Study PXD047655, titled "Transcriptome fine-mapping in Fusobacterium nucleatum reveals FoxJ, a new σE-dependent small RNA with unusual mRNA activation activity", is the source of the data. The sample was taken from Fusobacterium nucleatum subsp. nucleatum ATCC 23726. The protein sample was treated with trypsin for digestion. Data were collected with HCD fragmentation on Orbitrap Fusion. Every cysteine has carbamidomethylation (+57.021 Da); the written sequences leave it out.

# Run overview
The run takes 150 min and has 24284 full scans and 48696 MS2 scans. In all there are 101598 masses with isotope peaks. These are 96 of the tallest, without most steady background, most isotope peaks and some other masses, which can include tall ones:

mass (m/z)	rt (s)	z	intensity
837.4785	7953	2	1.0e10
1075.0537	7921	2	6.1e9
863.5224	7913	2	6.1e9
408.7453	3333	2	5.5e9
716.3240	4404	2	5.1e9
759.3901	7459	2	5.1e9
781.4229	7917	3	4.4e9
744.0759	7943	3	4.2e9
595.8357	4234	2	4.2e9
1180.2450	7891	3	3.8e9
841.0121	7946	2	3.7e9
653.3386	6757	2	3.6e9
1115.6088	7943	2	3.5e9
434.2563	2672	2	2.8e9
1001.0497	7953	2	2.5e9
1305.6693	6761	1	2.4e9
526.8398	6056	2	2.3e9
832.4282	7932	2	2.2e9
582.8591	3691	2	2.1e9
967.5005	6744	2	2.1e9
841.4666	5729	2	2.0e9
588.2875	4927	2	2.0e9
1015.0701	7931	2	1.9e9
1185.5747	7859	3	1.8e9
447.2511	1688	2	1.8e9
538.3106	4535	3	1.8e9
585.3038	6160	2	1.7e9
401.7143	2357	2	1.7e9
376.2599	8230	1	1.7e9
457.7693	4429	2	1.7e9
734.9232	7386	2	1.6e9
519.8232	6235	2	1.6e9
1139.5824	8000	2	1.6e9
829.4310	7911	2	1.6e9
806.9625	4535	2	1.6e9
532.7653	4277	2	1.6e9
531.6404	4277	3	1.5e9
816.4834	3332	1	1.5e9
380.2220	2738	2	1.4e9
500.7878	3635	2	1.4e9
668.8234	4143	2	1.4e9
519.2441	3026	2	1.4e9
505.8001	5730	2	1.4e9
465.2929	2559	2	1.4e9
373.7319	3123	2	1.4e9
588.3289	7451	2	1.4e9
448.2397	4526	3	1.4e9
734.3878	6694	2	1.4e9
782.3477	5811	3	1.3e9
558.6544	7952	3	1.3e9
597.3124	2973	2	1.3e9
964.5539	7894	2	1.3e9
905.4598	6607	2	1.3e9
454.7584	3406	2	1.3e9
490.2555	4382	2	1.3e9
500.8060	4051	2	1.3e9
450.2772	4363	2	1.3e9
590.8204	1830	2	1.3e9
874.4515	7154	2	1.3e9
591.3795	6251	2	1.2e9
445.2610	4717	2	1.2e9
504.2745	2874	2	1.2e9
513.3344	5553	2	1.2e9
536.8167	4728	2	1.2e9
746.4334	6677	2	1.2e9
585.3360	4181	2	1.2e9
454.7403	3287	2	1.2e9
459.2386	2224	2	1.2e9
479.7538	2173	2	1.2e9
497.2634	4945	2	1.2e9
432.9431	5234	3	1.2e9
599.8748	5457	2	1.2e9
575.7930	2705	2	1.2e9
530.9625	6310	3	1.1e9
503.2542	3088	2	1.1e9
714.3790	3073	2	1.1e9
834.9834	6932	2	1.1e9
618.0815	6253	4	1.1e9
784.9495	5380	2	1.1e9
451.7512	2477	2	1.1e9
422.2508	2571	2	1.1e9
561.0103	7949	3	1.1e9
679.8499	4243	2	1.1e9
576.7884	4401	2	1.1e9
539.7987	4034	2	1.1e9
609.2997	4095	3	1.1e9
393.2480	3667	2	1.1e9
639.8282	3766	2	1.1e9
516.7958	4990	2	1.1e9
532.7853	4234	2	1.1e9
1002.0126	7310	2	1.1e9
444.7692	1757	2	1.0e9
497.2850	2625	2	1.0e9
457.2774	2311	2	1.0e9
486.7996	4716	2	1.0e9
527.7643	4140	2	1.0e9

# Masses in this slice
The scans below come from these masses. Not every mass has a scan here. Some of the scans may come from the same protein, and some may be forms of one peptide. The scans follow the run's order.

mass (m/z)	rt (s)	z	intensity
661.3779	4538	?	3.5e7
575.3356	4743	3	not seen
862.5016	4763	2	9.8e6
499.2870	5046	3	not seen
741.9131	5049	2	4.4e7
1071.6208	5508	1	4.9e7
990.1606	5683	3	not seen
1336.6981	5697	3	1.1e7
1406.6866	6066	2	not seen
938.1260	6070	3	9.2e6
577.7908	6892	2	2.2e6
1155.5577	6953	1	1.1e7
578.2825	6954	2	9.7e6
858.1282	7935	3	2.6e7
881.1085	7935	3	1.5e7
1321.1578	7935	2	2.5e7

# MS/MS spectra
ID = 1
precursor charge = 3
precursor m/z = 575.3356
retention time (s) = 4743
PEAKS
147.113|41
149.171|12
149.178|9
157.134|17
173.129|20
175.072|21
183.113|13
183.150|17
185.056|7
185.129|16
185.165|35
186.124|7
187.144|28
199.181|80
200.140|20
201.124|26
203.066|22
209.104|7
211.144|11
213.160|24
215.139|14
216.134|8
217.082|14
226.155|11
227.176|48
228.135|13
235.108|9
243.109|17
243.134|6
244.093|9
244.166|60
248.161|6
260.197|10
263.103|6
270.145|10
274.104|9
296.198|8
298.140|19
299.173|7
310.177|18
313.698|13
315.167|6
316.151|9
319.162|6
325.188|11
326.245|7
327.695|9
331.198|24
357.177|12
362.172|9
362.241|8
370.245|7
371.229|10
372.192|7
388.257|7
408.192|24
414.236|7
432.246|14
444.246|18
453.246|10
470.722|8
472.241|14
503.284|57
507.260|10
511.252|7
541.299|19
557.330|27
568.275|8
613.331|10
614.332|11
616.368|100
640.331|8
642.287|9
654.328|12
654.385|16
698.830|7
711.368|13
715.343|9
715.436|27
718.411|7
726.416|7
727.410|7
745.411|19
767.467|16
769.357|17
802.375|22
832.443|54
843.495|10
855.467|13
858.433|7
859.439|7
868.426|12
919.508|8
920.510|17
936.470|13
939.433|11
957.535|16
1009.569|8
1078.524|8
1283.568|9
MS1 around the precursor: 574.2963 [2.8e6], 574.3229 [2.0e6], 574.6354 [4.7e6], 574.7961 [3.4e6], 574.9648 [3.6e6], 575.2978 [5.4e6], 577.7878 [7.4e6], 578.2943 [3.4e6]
Matched peaks:
147.11,y1
244.17,y2
331.20,y3
432.25,y4
503.28,y5
616.37,y6
715.44,y7
843.50,y8
957.54,y9
444.25,b4
557.33,b5
654.39,b6
327.70,b6++
767.47,b7
1009.57,b9
226.16,y2-H2O
414.24,y4-H2O
298.14,internal SDL-H2O
316.15,internal SDL
325.19,internal PIN
357.18,internal ATSP
453.25,internal PINQ
Best match: IKSDLPINQVIATSPK (prob. 0.98)
Protein: PASTA domain protein (HMPREF0397_0327, D5RAU2)
Probable co-eluting peptide: ILVLADSAHSFGSNYK, charge 3, m/z 574.63; its peaks: b2 227.18, y2 310.18, b3 326.25, y4 511.25, y5 568.28, y6 715.34, y7 802.38, y8 939.43, y12 1283.57

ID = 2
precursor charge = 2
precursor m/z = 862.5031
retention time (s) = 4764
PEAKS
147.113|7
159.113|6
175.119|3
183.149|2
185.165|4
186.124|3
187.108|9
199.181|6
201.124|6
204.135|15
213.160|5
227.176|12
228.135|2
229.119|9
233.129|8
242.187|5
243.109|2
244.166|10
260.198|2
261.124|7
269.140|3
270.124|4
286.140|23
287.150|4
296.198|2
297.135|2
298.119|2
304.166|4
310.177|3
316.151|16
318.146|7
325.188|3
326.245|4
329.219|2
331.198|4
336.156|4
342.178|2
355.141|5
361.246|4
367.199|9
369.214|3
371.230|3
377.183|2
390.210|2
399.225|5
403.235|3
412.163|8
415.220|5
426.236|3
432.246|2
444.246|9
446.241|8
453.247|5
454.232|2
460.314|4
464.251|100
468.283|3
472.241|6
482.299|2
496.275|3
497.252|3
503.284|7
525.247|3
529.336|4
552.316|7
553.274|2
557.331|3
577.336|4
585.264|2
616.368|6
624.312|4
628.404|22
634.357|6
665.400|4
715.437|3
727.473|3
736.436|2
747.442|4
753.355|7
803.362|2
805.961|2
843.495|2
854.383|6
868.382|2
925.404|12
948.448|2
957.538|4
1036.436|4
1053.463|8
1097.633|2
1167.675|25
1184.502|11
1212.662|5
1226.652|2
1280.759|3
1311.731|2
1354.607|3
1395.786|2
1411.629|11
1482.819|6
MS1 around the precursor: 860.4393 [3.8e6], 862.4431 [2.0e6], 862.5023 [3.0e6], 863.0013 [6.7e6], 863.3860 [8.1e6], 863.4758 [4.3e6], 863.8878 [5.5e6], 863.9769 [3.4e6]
Same neutral mass as scan 1, at another charge and at about the same time. The peaks in common include that scan's y2, y3, y4, y5, y6, y7, y8 and y9.
Matched peaks:
147.11,y1
244.17,y2
331.20,y3
432.25,y4
503.28,y5
616.37,y6
715.44,y7
843.50,y8
957.54,y9
1167.68,y11
1280.76,y12
1395.79,y13
1482.82,y14
805.96,y15++
242.19,b2
329.22,b3
444.25,b4
557.33,b5
415.22,y4-NH3
426.24,b4-H2O
529.34,a5
Best match: IKSDLPINQVIATSPK (prob. 0.99)
Protein: PASTA domain protein (HMPREF0397_0327, D5RAU2)

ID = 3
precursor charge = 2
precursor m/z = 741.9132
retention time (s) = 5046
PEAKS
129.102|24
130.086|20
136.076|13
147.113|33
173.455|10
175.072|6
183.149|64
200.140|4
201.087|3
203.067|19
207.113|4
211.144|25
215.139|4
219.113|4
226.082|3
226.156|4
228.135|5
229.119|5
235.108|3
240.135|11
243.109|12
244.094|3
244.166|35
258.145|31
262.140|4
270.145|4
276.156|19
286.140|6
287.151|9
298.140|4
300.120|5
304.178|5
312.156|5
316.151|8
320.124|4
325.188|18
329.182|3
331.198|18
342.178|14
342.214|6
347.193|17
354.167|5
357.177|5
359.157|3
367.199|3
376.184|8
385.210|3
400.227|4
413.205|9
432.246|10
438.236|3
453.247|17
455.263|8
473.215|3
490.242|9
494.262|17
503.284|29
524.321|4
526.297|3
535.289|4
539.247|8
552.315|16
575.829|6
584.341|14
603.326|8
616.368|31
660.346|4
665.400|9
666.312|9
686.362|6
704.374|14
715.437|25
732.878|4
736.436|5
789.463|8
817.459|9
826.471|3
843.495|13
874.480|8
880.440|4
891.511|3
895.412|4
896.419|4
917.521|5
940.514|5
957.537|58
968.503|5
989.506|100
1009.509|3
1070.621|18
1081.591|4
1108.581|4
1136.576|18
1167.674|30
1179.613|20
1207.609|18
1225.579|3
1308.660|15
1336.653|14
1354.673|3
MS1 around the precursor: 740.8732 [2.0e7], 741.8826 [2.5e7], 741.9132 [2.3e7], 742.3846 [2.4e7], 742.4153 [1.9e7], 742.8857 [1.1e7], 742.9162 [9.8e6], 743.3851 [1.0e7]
Relative to scan 1, the neutral mass is about 241.17 Da lighter. Shared peaks include scan 1's y2, y3, y4, y5, y6, y7, y8 and y9. Shifted by that mass: scan 1's b4 to 203.07 (b2 here), b5 to 316.15 (b3 here), b6 to 413.21 (b4 here).
Matched peaks:
147.11,y1
244.17,y2
331.20,y3
432.25,y4
503.28,y5
616.37,y6
715.44,y7
843.50,y8
957.54,y9
1070.62,y10
1167.67,y11
584.34,y11++
203.07,b2
316.15,b3
413.21,b4
129.10,y1-H2O
130.09,y1-NH3
226.16,y2-H2O
826.47,y8-NH3
940.51,y9-NH3
575.83,y11-NH3++
298.14,b3-H2O
175.07,a2
385.21,a4
286.14,internal TSP
325.19,internal PIN
342.18,internal NQV
357.18,internal ATSP
453.25,internal PINQ
455.26,internal INQV
552.32,internal PINQV
665.40,internal PINQVI
Best match: SDLPINQVIATSPK (prob. 0.99)
Protein: PASTA domain protein (HMPREF0397_0327, D5RAU2)
Probable co-eluting peptide: FRGELTLGDFAEK, charge 2, m/z 741.88; its peaks: y2 276.16, b2 304.18, y3 347.19, b4 490.24, y4 494.26, b5 603.33, y6 666.31, b6 704.37, b7 817.46, b8 874.48, y8 880.44, b9 989.51, b10 1136.58, b11 1207.61, b12 1336.65

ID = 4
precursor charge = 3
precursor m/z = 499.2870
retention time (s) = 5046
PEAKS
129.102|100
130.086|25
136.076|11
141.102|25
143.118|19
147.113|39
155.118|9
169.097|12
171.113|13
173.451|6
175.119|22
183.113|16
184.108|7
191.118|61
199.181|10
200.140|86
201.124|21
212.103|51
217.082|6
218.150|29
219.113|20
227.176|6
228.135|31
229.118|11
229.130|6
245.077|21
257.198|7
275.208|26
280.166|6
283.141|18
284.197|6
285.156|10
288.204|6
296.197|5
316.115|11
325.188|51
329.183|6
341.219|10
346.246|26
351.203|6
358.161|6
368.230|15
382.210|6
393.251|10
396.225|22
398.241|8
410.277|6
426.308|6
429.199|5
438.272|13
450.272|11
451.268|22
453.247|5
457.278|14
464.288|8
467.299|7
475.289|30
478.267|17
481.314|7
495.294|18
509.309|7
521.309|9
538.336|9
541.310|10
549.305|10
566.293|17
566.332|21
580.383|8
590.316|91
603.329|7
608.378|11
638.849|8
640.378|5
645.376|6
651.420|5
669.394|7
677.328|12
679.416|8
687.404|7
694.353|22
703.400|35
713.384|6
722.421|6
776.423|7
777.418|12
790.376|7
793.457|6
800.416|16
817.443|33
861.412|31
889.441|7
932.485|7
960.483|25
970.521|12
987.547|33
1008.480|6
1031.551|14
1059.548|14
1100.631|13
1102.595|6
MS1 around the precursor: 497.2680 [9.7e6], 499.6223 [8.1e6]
Matched peaks:
147.11,y1
275.21,y2
346.25,y3
475.29,y4
590.32,y5
703.40,y6
817.44,y7
987.55,y9
1100.63,y10
169.10,b2
283.14,b3
396.23,b4
509.31,b5
566.33,b6
679.42,b7
793.46,b8
129.10,y1-H2O
130.09,y1-NH3
257.20,y2-H2O
457.28,y4-H2O
800.42,y7-NH3
970.52,y9-NH3
549.31,b6-NH3
141.10,a2
368.23,a4
481.31,a5
538.34,a6
651.42,a7
284.20,internal LLG
285.16,internal GLN
316.12,internal DEA
325.19,internal PNL
329.18,internal EAK
341.22,internal NLL
358.16,internal IDE
398.24,internal NLLG
429.20,internal IDEA
438.27,internal PNLL
495.29,internal PNLLG
608.38,internal PNLLGL
Best match: APNLLGLNIDEAKK (prob. 0.99)
Protein: PASTA domain protein (HMPREF0397_0327, D5RAU2)

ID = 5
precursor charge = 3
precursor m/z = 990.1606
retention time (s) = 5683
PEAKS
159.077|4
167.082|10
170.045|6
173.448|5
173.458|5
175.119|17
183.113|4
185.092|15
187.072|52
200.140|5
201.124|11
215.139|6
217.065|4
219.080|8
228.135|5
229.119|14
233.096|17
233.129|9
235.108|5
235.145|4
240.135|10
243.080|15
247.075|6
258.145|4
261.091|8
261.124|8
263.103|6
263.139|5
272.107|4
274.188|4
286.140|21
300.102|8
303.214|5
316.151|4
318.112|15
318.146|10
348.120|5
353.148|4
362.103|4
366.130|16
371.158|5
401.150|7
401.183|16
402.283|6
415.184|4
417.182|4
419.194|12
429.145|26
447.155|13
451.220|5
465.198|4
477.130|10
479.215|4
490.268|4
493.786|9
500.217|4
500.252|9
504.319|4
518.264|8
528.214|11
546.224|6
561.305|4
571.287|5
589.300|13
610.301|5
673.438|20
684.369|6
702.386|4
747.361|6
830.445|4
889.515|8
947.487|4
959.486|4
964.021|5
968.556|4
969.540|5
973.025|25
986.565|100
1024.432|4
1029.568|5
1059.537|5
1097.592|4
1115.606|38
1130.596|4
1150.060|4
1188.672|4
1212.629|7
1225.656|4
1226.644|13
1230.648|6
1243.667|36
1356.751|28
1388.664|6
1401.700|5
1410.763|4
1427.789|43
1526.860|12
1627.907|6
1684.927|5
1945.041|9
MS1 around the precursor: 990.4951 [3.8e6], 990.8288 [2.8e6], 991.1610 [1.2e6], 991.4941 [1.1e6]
Matched peaks:
175.12,y1
303.21,y2
402.28,y3
673.44,y6
889.52,y8
986.57,y9
493.79,y9++
1115.61,y10
1243.67,y11
1356.75,y12
1427.79,y13
1526.86,y14
1627.91,y15
1684.93,y16
1945.04,y18
973.03,y18++
1029.57,y19++
1130.60,y21++
261.09,b2
318.11,b3
447.16,b4
546.22,b5
1024.43,b9
968.56,y9-H2O
969.54,y9-NH3
1097.59,y10-H2O
1225.66,y11-H2O
1226.64,y11-NH3
1410.76,y13-NH3
964.02,y18-H2O++
243.08,b2-H2O
300.10,b3-H2O
429.15,b4-H2O
528.21,b5-H2O
1388.66,b26-H2O++
233.10,a2
159.08,internal GT
167.08,internal PS-H2O
183.11,internal TV-H2O
185.09,internal PS
187.07,internal GE
201.12,internal TV
215.14,internal TI
229.12,internal EV
233.13,internal PY-CO
235.15,internal VY-CO
240.14,internal GTV-H2O
258.15,internal GTV
261.12,internal PY
263.14,internal VY
286.14,internal GEV
316.15,internal SDL
318.15,internal PYG
348.12,internal YSD-H2O
366.13,internal YSD
371.16,internal PSEG
417.18,internal MGEV
419.19,internal PYGT
465.20,internal VYSD
479.22,internal EVYS
518.26,internal PYGTV
589.30,internal PYGTVA
Best match: EMGEVYSDLPYGTVALQEPSEGTIVKR (prob. 0.99)
Protein: PASTA domain protein (HMPREF0397_0327, D5RAU2)

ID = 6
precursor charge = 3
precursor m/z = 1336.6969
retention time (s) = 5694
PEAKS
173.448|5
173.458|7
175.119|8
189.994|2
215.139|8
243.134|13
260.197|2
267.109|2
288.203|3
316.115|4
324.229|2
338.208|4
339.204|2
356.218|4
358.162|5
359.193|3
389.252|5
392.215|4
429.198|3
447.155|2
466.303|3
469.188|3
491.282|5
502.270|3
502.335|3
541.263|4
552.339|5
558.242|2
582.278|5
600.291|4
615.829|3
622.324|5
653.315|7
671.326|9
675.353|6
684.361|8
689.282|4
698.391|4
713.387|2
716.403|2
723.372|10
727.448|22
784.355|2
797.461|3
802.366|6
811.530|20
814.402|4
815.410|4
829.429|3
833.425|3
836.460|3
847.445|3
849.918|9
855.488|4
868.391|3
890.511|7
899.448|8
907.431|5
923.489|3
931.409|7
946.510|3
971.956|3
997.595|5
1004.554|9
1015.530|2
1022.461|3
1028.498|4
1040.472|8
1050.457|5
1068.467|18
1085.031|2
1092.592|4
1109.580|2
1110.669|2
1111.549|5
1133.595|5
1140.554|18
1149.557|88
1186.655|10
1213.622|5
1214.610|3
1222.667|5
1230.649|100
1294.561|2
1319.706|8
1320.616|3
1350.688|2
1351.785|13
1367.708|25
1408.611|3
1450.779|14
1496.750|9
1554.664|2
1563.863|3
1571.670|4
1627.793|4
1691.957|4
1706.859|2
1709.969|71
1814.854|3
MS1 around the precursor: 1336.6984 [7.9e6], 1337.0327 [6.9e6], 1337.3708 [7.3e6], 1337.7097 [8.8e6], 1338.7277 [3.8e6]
Matched peaks: none
Best match: no confident match

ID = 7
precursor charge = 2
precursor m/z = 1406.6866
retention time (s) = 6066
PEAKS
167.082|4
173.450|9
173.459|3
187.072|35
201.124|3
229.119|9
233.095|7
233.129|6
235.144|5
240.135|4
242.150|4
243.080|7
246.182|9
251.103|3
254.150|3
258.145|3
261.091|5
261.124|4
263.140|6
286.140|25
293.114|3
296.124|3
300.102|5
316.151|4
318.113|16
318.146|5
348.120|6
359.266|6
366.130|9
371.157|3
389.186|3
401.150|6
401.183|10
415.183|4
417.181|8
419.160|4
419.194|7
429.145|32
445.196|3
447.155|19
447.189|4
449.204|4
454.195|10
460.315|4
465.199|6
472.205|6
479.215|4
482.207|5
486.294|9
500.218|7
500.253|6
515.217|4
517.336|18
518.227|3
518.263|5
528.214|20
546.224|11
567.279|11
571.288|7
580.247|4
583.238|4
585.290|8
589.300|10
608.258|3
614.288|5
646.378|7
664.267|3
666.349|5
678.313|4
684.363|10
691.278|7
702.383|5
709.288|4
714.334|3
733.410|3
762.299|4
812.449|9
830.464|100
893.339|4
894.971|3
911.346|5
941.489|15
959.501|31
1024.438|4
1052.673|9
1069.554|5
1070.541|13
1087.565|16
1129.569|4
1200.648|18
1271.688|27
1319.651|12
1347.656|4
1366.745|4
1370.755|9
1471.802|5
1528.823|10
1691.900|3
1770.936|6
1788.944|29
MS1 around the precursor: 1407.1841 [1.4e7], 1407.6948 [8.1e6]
Compared with scan 5, this peptide measures about 156.10 Da lighter. Shared peaks include scan 5's b2, b3, b4, b5 and b9. Shifted by that mass: that scan's y3 to 246.18 (y2 here), y6 to 517.34 (y5 here), y8 to 733.41 (y7 here), y9 to 830.46 (y8 here), y10 to 959.50 (y9 here).
Matched peaks:
246.18,y2
359.27,y3
460.32,y4
517.34,y5
646.38,y6
733.41,y7
830.46,y8
959.50,y9
1087.57,y10
1200.65,y11
1271.69,y12
1370.76,y13
1471.80,y14
1528.82,y15
1691.90,y16
1788.94,y17
894.97,y17++
261.09,b2
318.11,b3
447.16,b4
546.22,b5
709.29,b6
911.35,b8
1024.44,b9
812.45,y8-H2O
941.49,y9-H2O
1069.55,y10-H2O
1070.54,y10-NH3
1770.94,y17-H2O
243.08,b2-H2O
300.10,b3-H2O
429.15,b4-H2O
528.21,b5-H2O
691.28,b6-H2O
893.34,b8-H2O
233.10,a2
419.16,a4
518.23,a5
187.07,internal GE
201.12,internal TV
229.12,internal EV
233.13,internal PY-CO
235.14,internal VY-CO
240.14,internal GTV-H2O
242.15,internal LQ
251.10,internal YS
258.15,internal GTV
261.12,internal PY
263.14,internal VY
286.14,internal GEV
316.15,internal SDL
318.15,internal PYG
348.12,internal YSD-H2O
366.13,internal YSD
371.16,internal PSEG
417.18,internal MGEV
419.19,internal PYGT
449.20,internal GEVY
465.20,internal VYSD
472.21,internal PSEGT
479.22,internal EVYS
518.26,internal PYGTV
585.29,internal PSEGTI
589.30,internal PYGTVA
Best match: EMGEVYSDLPYGTVALQEPSEGTIVK (prob. 0.99)
Protein: PASTA domain protein (HMPREF0397_0327, D5RAU2)

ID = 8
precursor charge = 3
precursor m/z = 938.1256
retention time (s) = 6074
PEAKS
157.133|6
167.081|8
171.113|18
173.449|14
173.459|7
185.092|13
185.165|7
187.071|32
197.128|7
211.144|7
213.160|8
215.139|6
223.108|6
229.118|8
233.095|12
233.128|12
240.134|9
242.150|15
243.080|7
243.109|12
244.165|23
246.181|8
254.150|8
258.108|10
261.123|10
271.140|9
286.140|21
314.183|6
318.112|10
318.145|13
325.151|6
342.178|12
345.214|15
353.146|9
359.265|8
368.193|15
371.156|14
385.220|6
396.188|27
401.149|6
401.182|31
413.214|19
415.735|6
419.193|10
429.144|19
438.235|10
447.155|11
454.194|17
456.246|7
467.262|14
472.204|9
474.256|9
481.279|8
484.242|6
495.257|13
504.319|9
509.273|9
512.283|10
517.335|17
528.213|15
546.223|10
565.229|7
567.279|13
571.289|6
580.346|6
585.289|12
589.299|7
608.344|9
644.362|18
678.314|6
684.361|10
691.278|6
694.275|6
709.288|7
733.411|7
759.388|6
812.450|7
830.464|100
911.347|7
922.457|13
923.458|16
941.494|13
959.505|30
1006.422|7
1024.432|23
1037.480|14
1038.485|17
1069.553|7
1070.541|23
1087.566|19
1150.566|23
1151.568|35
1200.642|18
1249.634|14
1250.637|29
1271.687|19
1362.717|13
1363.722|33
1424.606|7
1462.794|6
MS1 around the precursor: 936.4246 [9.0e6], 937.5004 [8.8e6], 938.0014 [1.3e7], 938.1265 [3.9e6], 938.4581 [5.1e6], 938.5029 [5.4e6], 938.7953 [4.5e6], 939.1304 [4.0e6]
Same neutral mass as scan 7, at another charge and at about the same time. Shared peaks include scan 7's y3, y5, y7, y8, y9, y10, y11 and y12.
Matched peaks:
246.18,y2
359.27,y3
517.34,y5
733.41,y7
830.46,y8
415.74,y8++
959.51,y9
1087.57,y10
1200.64,y11
1271.69,y12
318.11,b3
447.16,b4
546.22,b5
709.29,b6
911.35,b8
1024.43,b9
812.45,y8-H2O
941.49,y9-H2O
1069.55,y10-H2O
1070.54,y10-NH3
243.08,b2-H2O
429.14,b4-H2O
528.21,b5-H2O
691.28,b6-H2O
1006.42,b9-H2O
1424.61,b13-H2O
233.10,a2
286.14,internal GEV
318.15,internal PYG
371.16,internal PSEG
419.19,internal PYGT
472.20,internal PSEGT
585.29,internal PSEGTI
589.30,internal PYGTVA
Best match: EMGEVYSDLPYGTVALQEPSEGTIVK (prob. 0.99)
Protein: PASTA domain protein (HMPREF0397_0327, D5RAU2)
Probable co-eluting peptide: VAAGNVLVLDYDGIETPK, charge 2, m/z 937.50; its peaks: b2 171.11, b3 242.15, y2 244.17, y3 345.21, b5 413.21, y4 474.26, b6 512.28, y6 644.36, y7 759.39, y8 922.46, y9 1037.48, y10 1150.57, y11 1249.63, y12 1362.72

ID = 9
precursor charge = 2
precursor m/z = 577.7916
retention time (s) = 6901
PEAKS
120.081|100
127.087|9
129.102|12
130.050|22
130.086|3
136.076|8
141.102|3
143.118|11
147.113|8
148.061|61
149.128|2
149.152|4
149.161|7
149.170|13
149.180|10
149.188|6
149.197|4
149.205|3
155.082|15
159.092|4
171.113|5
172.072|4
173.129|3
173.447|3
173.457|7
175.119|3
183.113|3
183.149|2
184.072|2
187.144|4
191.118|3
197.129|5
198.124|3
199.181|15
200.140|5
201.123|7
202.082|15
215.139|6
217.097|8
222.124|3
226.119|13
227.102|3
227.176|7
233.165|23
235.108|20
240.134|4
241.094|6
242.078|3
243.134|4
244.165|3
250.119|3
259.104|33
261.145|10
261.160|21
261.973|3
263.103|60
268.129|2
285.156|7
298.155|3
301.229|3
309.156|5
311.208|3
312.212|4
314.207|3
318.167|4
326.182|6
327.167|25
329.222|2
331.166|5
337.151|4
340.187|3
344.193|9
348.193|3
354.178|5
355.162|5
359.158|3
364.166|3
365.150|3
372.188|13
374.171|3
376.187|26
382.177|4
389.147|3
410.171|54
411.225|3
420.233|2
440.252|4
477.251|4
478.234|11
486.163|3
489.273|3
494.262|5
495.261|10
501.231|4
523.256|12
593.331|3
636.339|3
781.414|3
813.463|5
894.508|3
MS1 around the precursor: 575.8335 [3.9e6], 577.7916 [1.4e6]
Matched peaks:
148.06,y1
261.15,y2
318.17,y3
263.10,b2
410.17,b3
523.26,b4
636.34,b5
130.05,y1-H2O
243.13,y2-H2O
501.23,y5-H2O
235.11,a2
382.18,a3
495.26,a4
241.09,internal SNG-H2O
259.10,internal SNG
285.16,internal NGL
314.21,internal LIS
372.19,internal ISNG
376.19,internal DFL
489.27,internal DFLI
120.08,F immonium
Best match: FDFLISNGLE (prob. 0.90)
Protein: PASTA domain protein (HMPREF0397_0327, D5RAU2)

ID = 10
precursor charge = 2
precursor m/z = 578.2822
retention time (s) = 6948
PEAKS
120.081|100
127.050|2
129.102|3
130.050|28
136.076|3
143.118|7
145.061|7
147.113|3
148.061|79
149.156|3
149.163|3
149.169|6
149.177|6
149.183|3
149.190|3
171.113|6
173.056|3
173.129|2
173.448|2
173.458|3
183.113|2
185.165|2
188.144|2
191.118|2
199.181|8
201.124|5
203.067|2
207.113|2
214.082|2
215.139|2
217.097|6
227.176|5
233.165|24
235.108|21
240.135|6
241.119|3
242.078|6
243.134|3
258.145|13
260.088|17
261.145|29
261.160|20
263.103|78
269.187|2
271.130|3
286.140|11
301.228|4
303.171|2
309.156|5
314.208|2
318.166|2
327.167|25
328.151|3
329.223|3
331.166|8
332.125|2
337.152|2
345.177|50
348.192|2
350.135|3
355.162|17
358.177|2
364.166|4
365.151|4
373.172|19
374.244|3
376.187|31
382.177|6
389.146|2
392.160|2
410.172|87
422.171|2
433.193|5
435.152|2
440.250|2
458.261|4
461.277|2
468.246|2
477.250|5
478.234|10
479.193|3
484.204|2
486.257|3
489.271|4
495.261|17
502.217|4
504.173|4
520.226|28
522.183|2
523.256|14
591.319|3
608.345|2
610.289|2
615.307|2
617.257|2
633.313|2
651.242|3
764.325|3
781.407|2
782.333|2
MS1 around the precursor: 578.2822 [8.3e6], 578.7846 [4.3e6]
Against scan 9, the neutral mass is about 0.98 Da heavier. Shared peaks include scan 9's b2, b3, b4, y1, y2 and y3.
Matched peaks:
148.06,y1
261.15,y2
318.17,y3
433.19,y4
520.23,y5
633.31,y6
263.10,b2
410.17,b3
523.26,b4
130.05,y1-H2O
243.13,y2-H2O
502.22,y5-H2O
392.16,b3-H2O
235.11,a2
382.18,a3
495.26,a4
143.12,internal GL-CO
145.06,internal N[Deamidated]G-CO
171.11,internal GL
173.06,internal N[Deamidated]G
173.13,internal IS-CO
183.11,internal IS-H2O
199.18,internal LI-CO
201.12,internal IS
203.07,internal SN[Deamidated]
227.18,internal LI
233.17,internal FL-CO
242.08,internal SN[Deamidated]G-H2O
260.09,internal SN[Deamidated]G
261.16,internal FL
286.14,internal N[Deamidated]GL
314.21,internal LIS
373.17,internal ISN[Deamidated]G
374.24,internal FLI
376.19,internal DFL
461.28,internal FLIS
489.27,internal DFLI
120.08,F immonium
Best match: FDFLISN[Deamidated]GLE (prob. 0.99)
Protein: PASTA domain protein (HMPREF0397_0327, D5RAU2)

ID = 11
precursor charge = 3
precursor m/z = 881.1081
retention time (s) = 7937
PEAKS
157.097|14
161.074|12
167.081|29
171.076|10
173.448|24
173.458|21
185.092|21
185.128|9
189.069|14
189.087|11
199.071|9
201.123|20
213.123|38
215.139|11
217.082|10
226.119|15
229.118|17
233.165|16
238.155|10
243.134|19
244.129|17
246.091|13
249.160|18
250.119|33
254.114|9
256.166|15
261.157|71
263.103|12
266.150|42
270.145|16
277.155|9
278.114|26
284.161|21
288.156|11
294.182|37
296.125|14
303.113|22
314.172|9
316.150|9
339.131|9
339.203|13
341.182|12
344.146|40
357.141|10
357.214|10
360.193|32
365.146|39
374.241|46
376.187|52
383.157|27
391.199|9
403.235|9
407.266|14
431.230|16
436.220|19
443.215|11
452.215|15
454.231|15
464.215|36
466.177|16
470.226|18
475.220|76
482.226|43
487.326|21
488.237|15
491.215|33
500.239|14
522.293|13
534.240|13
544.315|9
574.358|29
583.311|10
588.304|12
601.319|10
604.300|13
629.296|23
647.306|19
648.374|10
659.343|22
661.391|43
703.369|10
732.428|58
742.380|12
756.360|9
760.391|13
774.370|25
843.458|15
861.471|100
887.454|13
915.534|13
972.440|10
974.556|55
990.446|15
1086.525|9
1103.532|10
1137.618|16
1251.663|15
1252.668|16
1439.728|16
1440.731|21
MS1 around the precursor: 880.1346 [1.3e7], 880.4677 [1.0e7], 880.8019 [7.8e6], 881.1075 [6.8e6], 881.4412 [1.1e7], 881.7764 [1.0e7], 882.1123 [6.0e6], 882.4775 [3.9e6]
Matched peaks:
261.16,y2
374.24,y3
487.33,y4
574.36,y5
661.39,y6
732.43,y7
861.47,y8
974.56,y9
1137.62,y10
1251.66,y11
1439.73,y13
217.08,b2
500.24,b5
647.31,b6
760.39,b7
990.45,b9
1103.53,b10
244.13,y2-NH3
357.21,y3-NH3
843.46,y8-H2O
199.07,b2-H2O
296.13,b3-H2O
383.16,b4-H2O
482.23,b5-H2O
629.30,b6-H2O
742.38,b7-H2O
972.44,b9-H2O
189.09,a2
266.15,internal PSV-H2O
270.15,internal SSL-H2O
284.16,internal PSV
288.16,internal SSL
303.11,internal GMN
314.17,internal IEA
344.15,internal LDD
376.19,internal FLD
391.20,internal NYI
431.23,internal PSVF
443.22,internal DDLV
466.18,internal GMNY
491.22,internal FLDD
544.32,internal PSVFL
659.34,internal PSVFLD
1252.67,y11 13C
1440.73,y13 13C
Best match: ESPSVFLDDLVGMNYIEASSLLNK (prob. 0.99)
Protein: PASTA domain protein (HMPREF0397_0327, D5RAU2)

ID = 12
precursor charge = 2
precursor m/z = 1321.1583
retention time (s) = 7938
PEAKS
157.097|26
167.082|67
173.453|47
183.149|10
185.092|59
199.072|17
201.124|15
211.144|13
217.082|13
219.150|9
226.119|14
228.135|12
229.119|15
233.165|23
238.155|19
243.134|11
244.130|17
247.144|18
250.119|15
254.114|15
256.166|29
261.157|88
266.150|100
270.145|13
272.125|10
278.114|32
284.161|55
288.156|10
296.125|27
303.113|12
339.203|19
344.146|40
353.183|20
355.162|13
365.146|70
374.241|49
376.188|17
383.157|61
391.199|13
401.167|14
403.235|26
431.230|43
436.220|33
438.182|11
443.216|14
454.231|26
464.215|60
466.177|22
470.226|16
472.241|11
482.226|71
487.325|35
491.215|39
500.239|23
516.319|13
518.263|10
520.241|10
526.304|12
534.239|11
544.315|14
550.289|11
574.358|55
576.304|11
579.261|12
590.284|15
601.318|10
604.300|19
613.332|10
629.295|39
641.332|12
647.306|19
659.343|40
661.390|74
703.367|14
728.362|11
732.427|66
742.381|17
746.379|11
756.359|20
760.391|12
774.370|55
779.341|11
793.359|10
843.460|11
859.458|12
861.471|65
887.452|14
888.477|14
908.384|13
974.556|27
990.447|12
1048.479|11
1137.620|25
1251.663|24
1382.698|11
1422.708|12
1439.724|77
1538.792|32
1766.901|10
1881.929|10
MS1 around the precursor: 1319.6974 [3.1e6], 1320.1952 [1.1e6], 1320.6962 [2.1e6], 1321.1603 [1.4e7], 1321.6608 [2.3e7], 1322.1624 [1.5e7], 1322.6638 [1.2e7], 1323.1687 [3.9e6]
Same neutral mass as scan 11, in a different charge state and at about the same time. Recurring here: that scan's y5, y6, y7, y8, y9, y10, y11 and y13.
Matched peaks:
261.16,y2
374.24,y3
487.33,y4
574.36,y5
661.39,y6
732.43,y7
861.47,y8
974.56,y9
1137.62,y10
1251.66,y11
1382.70,y12
1439.72,y13
1538.79,y14
1766.90,y16
1881.93,y17
217.08,b2
401.17,b4
500.24,b5
647.31,b6
760.39,b7
990.45,b9
244.13,y2-NH3
843.46,y8-H2O
1422.71,y13-NH3
199.07,b2-H2O
296.13,b3-H2O
383.16,b4-H2O
482.23,b5-H2O
629.30,b6-H2O
742.38,b7-H2O
472.24,a5
254.11,internal SPS-H2O
266.15,internal PSV-H2O
270.15,internal SSL-H2O
272.13,internal SPS
284.16,internal PSV
288.16,internal SSL
303.11,internal GMN
344.15,internal LDD
376.19,internal FLD
391.20,internal NYI
431.23,internal PSVF
443.22,internal DDLV
466.18,internal GMNY
491.22,internal FLDD
520.24,internal NYIE
544.32,internal PSVFL
659.34,internal PSVFLD
Best match: ESPSVFLDDLVGMNYIEASSLLNK (prob. 0.99)
Protein: PASTA domain protein (HMPREF0397_0327, D5RAU2)

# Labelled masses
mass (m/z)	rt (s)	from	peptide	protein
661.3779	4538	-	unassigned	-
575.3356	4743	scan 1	IKSDLPINQVIATSPK	PASTA domain protein (D5RAU2)
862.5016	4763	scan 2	IKSDLPINQVIATSPK	PASTA domain protein (D5RAU2)
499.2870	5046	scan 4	APNLLGLNIDEAKK	PASTA domain protein (D5RAU2)
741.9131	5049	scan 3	SDLPINQVIATSPK	PASTA domain protein (D5RAU2)
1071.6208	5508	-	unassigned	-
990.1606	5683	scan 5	EMGEVYSDLPYGTVALQEPSEGTIVKR	PASTA domain protein (D5RAU2)
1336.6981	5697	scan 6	unassigned	-
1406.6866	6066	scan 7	EMGEVYSDLPYGTVALQEPSEGTIVK	PASTA domain protein (D5RAU2)
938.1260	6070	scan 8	EMGEVYSDLPYGTVALQEPSEGTIVK	PASTA domain protein (D5RAU2)
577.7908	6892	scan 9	FDFLISNGLE	PASTA domain protein (D5RAU2)
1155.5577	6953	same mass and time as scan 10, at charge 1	FDFLISN[Deamidated]GLE	PASTA domain protein (D5RAU2)
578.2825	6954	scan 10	FDFLISN[Deamidated]GLE	PASTA domain protein (D5RAU2)
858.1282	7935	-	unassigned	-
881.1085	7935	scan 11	ESPSVFLDDLVGMNYIEASSLLNK	PASTA domain protein (D5RAU2)
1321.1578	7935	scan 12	ESPSVFLDDLVGMNYIEASSLLNK	PASTA domain protein (D5RAU2)

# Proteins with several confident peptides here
- Scans 1, 2, 3, 4, 5, 7, 8, 9, 10, 11 and 12: 7 peptides of PASTA domain protein (HMPREF0397_0327, D5RAU2). These scans cover residues 70-83, 94-120, 131-154, 165-180 and 191-200 of its 200 residues.